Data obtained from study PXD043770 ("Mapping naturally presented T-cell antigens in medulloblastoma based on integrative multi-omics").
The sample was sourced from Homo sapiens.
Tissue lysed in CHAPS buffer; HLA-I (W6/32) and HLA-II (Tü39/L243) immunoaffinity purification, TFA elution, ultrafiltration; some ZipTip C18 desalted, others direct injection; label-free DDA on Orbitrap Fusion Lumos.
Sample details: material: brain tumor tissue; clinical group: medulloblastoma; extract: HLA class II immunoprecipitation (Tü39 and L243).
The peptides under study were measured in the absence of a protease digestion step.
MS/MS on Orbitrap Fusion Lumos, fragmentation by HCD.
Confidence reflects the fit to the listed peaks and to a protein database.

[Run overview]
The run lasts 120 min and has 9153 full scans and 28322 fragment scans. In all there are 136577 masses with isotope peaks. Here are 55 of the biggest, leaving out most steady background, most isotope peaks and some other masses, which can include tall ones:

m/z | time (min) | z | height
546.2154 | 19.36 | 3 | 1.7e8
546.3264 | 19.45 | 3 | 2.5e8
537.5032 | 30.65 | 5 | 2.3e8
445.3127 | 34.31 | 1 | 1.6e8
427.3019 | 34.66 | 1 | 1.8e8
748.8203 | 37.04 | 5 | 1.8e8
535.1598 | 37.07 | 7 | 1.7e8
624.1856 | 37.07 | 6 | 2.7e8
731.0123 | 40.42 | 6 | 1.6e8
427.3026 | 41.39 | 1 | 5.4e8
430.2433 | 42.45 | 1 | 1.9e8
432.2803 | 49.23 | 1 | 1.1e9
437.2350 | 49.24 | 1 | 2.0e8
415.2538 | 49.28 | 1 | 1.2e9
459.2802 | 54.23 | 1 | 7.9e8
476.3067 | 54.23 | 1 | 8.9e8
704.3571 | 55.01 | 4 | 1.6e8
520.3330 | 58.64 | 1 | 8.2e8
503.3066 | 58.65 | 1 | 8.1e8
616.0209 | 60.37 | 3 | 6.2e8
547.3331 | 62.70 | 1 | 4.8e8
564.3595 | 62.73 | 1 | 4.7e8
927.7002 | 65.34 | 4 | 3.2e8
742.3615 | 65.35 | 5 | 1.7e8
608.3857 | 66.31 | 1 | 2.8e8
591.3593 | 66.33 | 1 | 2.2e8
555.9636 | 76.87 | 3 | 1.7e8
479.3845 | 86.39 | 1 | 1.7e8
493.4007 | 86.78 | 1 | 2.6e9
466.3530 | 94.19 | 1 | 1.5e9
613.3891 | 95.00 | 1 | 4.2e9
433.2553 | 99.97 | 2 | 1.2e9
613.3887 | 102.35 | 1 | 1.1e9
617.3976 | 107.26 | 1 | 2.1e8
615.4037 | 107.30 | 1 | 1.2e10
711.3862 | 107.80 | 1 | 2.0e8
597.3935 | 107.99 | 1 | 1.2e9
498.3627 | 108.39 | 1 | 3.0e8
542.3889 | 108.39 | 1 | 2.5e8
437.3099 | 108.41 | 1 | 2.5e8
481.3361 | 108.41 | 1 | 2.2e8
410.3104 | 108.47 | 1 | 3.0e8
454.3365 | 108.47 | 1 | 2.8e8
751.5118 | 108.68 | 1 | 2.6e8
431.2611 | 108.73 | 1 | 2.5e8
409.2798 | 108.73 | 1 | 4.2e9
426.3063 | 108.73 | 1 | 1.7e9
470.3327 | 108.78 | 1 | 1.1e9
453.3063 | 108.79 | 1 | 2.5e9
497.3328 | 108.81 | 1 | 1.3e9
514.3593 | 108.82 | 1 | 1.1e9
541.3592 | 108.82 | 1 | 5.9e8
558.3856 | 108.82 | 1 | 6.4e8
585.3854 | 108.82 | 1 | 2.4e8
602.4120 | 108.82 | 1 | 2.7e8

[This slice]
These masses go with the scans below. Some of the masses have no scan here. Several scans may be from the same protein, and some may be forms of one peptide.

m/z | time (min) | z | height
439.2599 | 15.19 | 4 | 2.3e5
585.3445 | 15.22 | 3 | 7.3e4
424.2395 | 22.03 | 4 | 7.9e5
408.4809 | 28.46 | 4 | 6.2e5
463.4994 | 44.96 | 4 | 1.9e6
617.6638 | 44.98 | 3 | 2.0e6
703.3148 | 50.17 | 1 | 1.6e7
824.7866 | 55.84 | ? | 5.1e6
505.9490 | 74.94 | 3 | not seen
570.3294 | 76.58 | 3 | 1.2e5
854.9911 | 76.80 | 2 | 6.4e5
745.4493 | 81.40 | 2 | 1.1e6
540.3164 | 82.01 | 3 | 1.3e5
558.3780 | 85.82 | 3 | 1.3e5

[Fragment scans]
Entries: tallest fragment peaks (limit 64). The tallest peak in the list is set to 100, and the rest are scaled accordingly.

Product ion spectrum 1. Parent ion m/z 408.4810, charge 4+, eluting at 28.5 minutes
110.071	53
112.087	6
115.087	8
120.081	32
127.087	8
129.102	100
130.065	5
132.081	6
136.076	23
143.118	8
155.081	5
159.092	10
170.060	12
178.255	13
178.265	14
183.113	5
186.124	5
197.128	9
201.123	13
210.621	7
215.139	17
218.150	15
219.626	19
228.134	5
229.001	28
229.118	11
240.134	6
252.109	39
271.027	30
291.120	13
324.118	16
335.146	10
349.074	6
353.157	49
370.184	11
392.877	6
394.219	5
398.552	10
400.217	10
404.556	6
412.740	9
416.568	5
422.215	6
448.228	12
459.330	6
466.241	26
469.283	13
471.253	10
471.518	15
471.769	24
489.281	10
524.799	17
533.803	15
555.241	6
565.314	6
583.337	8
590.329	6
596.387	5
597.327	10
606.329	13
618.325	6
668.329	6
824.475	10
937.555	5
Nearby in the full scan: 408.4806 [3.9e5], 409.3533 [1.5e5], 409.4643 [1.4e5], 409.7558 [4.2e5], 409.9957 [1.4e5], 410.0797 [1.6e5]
Peptide call: HNTIVEINNHKLKA
Posterior probability: 99%
Runners-up: n/a
Assignments: 110.071: imm H, 353.157: b(3), 252.109: b(2), 466.241: b(4), 524.799: y(9)-H2O++, 218.150: y(2), 533.803: y(9)++, 469.283: y(8)++, 201.123: y(2)-NH3, 448.228: b(4)-H2O, 335.146: b(3)-H2O, 824.475: y(7), 412.740: y(7)++, 583.337: y(10)++, 565.314: b(5), 459.330: y(4), 937.555: y(8), 596.387: y(5)

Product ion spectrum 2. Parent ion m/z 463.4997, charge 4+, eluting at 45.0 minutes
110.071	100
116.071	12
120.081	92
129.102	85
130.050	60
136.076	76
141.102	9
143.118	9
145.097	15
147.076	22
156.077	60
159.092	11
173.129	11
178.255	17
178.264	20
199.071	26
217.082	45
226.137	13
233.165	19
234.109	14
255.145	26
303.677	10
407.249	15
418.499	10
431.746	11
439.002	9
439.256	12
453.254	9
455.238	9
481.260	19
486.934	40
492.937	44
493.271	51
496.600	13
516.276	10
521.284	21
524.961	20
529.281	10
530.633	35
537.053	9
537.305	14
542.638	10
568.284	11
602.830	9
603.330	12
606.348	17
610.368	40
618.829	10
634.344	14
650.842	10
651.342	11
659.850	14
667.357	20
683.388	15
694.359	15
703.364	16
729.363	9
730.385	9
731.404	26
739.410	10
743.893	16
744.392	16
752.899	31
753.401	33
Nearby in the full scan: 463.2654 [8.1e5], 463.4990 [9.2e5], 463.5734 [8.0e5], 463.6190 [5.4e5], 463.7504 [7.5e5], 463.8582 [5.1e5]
Peptide call: EARKLWEYKNSVISQ
Posterior probability: 90%
Runners-up: n/a
Assignments: 136.076: imm Y, 130.050: y(1)-NH3, 217.082: y(2)-NH3, 753.401: b(12)++ M+1, 752.899: b(12)++, 147.076: y(1), 744.392: b(12)-NH3++, 743.893: b(12)-H2O++, 703.364: b(11)++, 694.359: b(11)-H2O++, 234.109: y(2), 659.850: b(10)++, 603.330: b(9)++ M+1, 159.092: imm W, 651.342: b(10)-NH3++, 650.842: b(10)-H2O++, 602.830: b(9)++

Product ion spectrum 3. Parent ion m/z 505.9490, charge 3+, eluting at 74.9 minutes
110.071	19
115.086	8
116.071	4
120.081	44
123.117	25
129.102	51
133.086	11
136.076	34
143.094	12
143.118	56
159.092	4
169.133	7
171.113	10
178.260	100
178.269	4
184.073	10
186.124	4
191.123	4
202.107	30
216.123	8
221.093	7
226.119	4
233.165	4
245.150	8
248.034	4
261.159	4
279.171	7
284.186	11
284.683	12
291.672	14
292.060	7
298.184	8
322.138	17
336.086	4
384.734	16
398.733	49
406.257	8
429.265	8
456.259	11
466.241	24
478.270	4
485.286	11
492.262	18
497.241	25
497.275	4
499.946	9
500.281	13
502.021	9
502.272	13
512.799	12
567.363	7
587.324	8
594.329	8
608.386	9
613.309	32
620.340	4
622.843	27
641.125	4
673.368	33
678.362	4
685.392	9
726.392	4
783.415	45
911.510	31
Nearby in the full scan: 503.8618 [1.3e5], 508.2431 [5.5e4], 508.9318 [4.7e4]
Peptide call: GLTGYIKGIFGFRS
Posterior probability: 99%
Runners-up: n/a
Assignments: 143.118: a(2), 783.415: y(7), 120.081: imm F, 136.076: imm Y, 673.368: y(12)++, 613.309: y(5), 911.510: y(8), 622.843: y(11)++, 466.241: y(4), 322.138: int TGY, 500.281: precursor-H2O+++ M+1, 512.799: y(9)++, 456.259: y(8)++, 171.113: b(2), 499.946: precursor-H2O+++, 587.324: b(6)-H2O, 594.329: y(10)++, 726.392: y(6)

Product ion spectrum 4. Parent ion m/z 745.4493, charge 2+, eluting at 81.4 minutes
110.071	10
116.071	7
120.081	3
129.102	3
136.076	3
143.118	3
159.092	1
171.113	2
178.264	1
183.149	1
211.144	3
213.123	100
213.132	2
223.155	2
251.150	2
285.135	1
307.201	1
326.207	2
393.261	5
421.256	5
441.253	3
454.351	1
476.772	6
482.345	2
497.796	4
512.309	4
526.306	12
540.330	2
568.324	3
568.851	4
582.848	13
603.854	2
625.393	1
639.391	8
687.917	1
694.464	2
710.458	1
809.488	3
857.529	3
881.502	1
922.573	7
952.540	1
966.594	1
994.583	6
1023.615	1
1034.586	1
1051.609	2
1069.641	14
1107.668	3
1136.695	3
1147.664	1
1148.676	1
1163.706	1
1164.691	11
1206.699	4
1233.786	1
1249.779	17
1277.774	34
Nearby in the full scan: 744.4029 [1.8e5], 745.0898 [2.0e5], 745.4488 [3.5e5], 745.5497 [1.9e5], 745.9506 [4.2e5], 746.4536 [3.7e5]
Peptide call: GILHFIDRVLLPP
Posterior probability: 99%
Runners-up: n/a
Assignments: 213.123: y(2), 1277.774: b(11), 1249.779: a(11), 1069.641: y(9), 582.848: b(10)++, 526.306: b(9)++, 1164.691: b(10), 110.071: imm H, 639.391: b(11)++, 116.071: y(1), 922.573: y(8), 476.772: b(8)++, 421.256: b(4), 393.261: a(4), 1206.699: y(10), 568.324: b(5), 143.118: a(2), 1136.695: a(10), 120.081: imm F, 211.144: int LP, 809.488: y(7), 251.150: int LH, 171.113: b(2), 540.330: a(5), 326.207: y(3), 1051.609: b(9), 482.345: int RVLL, 694.464: y(6), 603.854: y(10)++, 223.155: int LH-CO, 687.917: b(12)++, 285.135: int HF, 952.540: b(8), 183.149: int LP-CO, 1148.676: b(10)-NH3 M+1, 1023.615: a(9), 1147.664: b(10)-NH3, 1034.586: b(9)-NH3

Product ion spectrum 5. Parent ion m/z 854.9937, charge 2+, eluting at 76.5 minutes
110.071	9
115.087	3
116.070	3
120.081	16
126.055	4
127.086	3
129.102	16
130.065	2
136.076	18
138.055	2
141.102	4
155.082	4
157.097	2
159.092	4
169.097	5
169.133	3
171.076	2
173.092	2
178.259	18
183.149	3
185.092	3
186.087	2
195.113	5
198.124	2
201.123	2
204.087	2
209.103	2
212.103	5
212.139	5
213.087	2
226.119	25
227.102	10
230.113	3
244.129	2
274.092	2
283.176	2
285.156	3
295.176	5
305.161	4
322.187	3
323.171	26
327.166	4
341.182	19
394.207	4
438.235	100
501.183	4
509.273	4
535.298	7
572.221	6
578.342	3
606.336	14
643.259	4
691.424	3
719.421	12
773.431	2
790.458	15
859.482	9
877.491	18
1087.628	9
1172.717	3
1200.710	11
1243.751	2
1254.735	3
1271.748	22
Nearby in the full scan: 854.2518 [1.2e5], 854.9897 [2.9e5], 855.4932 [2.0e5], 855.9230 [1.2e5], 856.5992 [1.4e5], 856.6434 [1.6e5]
Peptide call: NGIIHALASPLLAPPQP
Posterior probability: 99%
Runners-up: n/a
Assignments: 438.235: y(4), 323.171: y(3)-H2O, 226.119: y(2)-H2O, 1271.748: b(13), 341.182: y(3), 877.491: b(9), 790.458: b(8), 606.336: b(6), 719.421: b(7), 1200.710: b(12), 227.102: y(2)-NH3, 110.071: imm H, 859.482: b(9)-H2O, 1087.628: b(11), 535.298: b(5), 169.097: int AP, 195.113: int PP, 394.207: int APPQ, 509.273: y(5), 141.102: int AP-CO, 1172.717: a(12), 116.070: y(1), 185.092: int SP, 285.156: b(3), 691.424: a(7), 578.342: a(6), 322.187: int IHA, 244.129: y(2), 1243.751: a(13), 773.431: b(8)-NH3, 209.103: int HA, 157.097: int SP-CO

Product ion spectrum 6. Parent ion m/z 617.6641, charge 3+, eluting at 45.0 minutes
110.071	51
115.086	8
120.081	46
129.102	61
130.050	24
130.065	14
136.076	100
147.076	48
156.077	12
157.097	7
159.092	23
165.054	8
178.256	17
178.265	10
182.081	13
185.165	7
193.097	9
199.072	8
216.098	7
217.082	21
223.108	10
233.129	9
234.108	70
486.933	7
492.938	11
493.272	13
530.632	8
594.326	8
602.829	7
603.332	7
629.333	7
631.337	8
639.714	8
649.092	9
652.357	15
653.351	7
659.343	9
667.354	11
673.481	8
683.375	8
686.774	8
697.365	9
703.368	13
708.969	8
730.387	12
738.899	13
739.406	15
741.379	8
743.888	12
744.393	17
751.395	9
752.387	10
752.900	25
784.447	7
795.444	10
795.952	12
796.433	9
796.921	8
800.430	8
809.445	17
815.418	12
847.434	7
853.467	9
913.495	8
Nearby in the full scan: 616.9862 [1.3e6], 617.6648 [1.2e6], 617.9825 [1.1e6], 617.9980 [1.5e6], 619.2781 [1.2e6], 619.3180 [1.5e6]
The same neutral mass as scan 2, in a different charge state and at about the same time. Recurring here: scan 2's b(9)++, b(11)++, b(12)++, y(1) and y(2).
Peptide call: EARKLWEYKNSVISQ
Posterior probability: 98%
Runners-up: n/a
Assignments: 136.076: imm Y, 234.108: y(2), 147.076: y(1), 752.900: b(12)++, 130.050: y(1)-NH3, 159.092: imm W, 217.082: y(2)-NH3, 744.393: b(12)-NH3++, 809.445: b(13)++, 739.406: y(12)-H2O++ M+1, 703.368: b(11)++, 738.899: y(12)-H2O++, 743.888: b(12)-H2O++, 913.495: b(7), 800.430: b(13)-H2O++, 216.098: y(2)-H2O, 784.447: b(6), 603.332: b(9)++ M+1, 602.829: b(9)++, 629.333: y(6)-H2O

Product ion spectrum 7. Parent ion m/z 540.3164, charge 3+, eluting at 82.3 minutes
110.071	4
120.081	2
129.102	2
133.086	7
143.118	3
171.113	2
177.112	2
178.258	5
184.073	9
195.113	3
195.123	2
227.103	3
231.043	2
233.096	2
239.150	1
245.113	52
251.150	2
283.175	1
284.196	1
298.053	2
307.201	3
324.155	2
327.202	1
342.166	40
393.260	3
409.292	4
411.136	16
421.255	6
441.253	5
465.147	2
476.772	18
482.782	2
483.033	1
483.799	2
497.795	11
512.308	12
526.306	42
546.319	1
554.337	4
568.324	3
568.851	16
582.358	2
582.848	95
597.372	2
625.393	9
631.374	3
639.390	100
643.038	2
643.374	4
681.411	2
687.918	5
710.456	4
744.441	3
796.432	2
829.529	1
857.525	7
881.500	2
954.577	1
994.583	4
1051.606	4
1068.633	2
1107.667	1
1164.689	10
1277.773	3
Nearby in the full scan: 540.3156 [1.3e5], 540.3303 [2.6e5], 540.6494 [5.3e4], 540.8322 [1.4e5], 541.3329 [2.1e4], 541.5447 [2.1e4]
Relative to scan 4, the neutral mass is about 129.04 Da heavier. The peaks in common include scan 4's b(8)++, b(9), b(9)++, b(10), b(10)++, b(11), b(11)++ and b(12)++. Moved by the same mass: that scan's y(1) to 245.113 (y(2) here), y(2) to 342.166 (y(3) here).
Peptide call: GILHFIDRVLLPPE
Posterior probability: 99%
Runners-up: n/a
Assignments: 639.390: b(11)++, 582.848: b(10)++, 245.113: y(2), 526.306: b(9)++, 342.166: y(3), 476.772: b(8)++, 1164.689: b(10), 421.255: b(4), 687.918: b(12)++, 110.071: imm H, 1051.606: b(9), 393.260: a(4), 143.118: a(2), 227.103: y(2)-H2O, 1277.773: b(11), 568.324: b(5), 195.113: int PP, 171.113: b(2), 120.081: imm F, 251.150: int LH, 324.155: y(3)-H2O, 681.411: b(6), 796.432: b(7), 284.196: b(3)

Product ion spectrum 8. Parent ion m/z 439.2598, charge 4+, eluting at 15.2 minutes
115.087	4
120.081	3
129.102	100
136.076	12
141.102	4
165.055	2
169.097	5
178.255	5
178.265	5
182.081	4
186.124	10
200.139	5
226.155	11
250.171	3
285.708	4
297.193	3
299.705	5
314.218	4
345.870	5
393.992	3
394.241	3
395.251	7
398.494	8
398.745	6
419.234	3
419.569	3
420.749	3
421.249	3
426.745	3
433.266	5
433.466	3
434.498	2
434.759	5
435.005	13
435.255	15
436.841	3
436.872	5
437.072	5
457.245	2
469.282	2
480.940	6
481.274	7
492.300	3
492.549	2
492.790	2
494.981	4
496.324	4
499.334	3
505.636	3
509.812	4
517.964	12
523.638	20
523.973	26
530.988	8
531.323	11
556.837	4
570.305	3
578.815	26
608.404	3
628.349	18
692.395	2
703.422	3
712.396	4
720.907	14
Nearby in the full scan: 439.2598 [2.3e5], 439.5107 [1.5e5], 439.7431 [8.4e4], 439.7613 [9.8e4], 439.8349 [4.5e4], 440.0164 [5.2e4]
Peptide call: GKKGKVGKSRRDKFY
Posterior probability: 99%
Runners-up: n/a
Assignments: 523.973: y(13)+++ M+1, 578.815: y(9)++, 523.638: y(13)+++, 628.349: y(10)++, 435.255: precursor-NH3++++ M+1, 720.907: y(12)++, 435.005: precursor-NH3++++, 136.076: imm Y, 186.124: b(2), 481.274: y(12)+++ M+1, 480.940: y(12)+++, 433.266: b(12)+++, 434.759: precursor-H2O++++, 169.097: b(2)-NH3, 200.139: b(6)+++, 299.705: b(6)++, 182.081: y(1), 314.218: b(3), 712.396: y(12)-NH3++, 250.171: b(5)++, 297.193: b(3)-NH3, 419.569: y(10)+++ M+1, 499.334: b(5), 570.305: y(9)-NH3++, 120.081: imm F, 419.234: y(10)+++, 692.395: y(11)++, 457.245: y(3)

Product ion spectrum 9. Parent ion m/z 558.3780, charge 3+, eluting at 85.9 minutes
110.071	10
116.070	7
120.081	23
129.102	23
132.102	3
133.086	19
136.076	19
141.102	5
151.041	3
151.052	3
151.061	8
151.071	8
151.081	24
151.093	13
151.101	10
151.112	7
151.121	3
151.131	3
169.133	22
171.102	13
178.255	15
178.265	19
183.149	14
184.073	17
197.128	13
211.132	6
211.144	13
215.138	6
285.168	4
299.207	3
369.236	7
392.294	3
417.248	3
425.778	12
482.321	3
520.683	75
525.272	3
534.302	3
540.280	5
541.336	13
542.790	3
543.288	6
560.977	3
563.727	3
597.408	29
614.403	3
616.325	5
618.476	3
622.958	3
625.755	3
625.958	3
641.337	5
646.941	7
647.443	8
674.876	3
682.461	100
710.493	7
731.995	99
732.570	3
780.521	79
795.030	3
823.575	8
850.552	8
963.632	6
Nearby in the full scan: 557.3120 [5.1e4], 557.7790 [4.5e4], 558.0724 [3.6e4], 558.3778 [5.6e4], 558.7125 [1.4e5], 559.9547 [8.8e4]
Peptide call: LPVASRLLLLPRVLL
Posterior probability: 99%
Runners-up: n/a
Assignments: 682.461: y(12)++, 731.995: y(13)++, 780.521: y(14)++, 520.683: y(14)+++, 597.408: y(5), 169.133: int PV-CO, 183.149: a(2), 211.144: b(2), 197.128: int PV, 425.778: b(8)++, 647.443: y(11)++ M+1, 823.575: y(7), 850.552: b(8), 646.941: y(11)++, 369.236: b(7)++, 710.493: y(6), 963.632: b(9), 482.321: b(9)++, 132.102: y(1), 299.207: y(5)++

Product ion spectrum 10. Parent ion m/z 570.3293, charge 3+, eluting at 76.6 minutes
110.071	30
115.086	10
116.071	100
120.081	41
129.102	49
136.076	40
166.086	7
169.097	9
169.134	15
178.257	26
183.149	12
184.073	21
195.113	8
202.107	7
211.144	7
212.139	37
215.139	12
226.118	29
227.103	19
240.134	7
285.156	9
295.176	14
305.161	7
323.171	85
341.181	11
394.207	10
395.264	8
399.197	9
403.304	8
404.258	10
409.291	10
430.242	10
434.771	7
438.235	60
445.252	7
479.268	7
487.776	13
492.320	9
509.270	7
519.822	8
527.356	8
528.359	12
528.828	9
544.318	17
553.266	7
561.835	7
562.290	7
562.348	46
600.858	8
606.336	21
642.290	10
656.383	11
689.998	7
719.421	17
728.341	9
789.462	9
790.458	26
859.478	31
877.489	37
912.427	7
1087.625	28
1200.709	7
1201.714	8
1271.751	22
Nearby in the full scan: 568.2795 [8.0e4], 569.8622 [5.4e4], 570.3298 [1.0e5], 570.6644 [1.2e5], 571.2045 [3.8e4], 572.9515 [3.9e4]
The same neutral mass as scan 5, in a different charge state and at about the same time. The peaks in common include that scan's b(9), b(11), b(12), b(13), y(1), y(3), y(4) and y(5).
Peptide call: NGIIHALASPLLAPPQP
Posterior probability: 99%
Runners-up: n/a
Assignments: 116.071: y(1), 323.171: y(3)-H2O, 438.235: y(4), 877.489: b(9), 859.478: b(9)-H2O, 110.071: imm H, 226.118: y(2)-H2O, 1087.625: b(11), 790.458: b(8), 1271.751: b(13), 606.336: b(6), 227.103: y(2)-NH3, 719.421: b(7), 544.318: b(11)++, 487.776: b(10)++, 183.149: int PL-CO, 341.181: y(3), 394.207: int APPQ, 430.242: b(9)-H2O++, 789.462: y(16)-NH3++, 492.320: int PLLAP, 169.097: int AP, 285.156: b(3), 395.264: int PLLA, 600.858: b(12)++, 195.113: int PP, 1201.714: b(12) M+1, 509.270: y(5), 1200.709: b(12), 211.144: int PL

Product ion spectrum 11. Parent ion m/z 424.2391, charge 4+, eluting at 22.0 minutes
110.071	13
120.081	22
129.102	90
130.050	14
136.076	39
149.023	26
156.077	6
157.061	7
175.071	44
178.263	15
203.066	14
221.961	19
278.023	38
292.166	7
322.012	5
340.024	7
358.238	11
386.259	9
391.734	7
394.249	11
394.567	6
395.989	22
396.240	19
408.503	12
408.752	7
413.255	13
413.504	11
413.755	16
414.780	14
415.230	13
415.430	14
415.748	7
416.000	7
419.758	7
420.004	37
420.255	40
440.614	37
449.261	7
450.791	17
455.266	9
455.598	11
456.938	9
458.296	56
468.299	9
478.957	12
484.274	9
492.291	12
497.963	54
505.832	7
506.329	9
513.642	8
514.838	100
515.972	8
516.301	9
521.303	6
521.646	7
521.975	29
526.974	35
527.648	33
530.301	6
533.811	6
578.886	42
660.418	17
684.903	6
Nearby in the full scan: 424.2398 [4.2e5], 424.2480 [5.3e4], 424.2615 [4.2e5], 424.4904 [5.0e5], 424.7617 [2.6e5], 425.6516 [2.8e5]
Peptide call: DSGDYKLSLAGRRKK
Posterior probability: 99%
Runners-up: n/a
Assignments: 514.838: y(9)++, 129.102: y(1)-H2O, 458.296: y(8)++, 497.963: y(13)+++, 175.071: a(2), 578.886: y(10)++, 136.076: imm Y, 440.614: y(11)+++, 526.974: y(14)+++, 660.418: y(11)++, 414.780: y(7)++, 203.066: b(2), 478.957: y(12)+++, 358.238: y(6)++, 506.329: y(9)-NH3++, 386.259: y(10)+++, 292.166: int YK, 505.832: y(9)-H2O++

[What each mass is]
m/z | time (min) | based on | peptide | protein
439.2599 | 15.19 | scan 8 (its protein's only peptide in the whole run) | GKKGKVGKSRRDKFY | FTSJ3 (rests on one peptide)
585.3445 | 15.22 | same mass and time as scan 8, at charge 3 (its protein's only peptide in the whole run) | GKKGKVGKSRRDKFY | FTSJ3 (rests on one peptide)
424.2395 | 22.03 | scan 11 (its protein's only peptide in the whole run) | DSGDYKLSLAGRRKK | SULF2 (rests on one peptide)
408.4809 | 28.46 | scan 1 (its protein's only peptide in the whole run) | HNTIVEINNHKLKA | SMC4 (rests on one peptide)
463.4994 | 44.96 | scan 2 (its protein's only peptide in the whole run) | EARKLWEYKNSVISQ | LARS2 (rests on one peptide)
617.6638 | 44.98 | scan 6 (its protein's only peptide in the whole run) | EARKLWEYKNSVISQ | LARS2 (rests on one peptide)
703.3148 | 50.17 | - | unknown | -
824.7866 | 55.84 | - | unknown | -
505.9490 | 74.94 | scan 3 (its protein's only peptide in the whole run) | GLTGYIKGIFGFRS | SRP68 (rests on one peptide)
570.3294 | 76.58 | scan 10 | NGIIHALASPLLAPPQP | STAB1
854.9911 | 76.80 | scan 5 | NGIIHALASPLLAPPQP | STAB1
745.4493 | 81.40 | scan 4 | GILHFIDRVLLPP | STAB1
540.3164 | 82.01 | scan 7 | GILHFIDRVLLPPE | STAB1
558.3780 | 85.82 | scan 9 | LPVASRLLLLPRVLL | CUTA

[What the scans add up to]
- Scans 4, 5, 7 and 10: 3 peptides of Stabilin-1 (STAB1, Q9NY15). These scans cover residues 1699-1712 and 2449-2465 of its 2570 residues.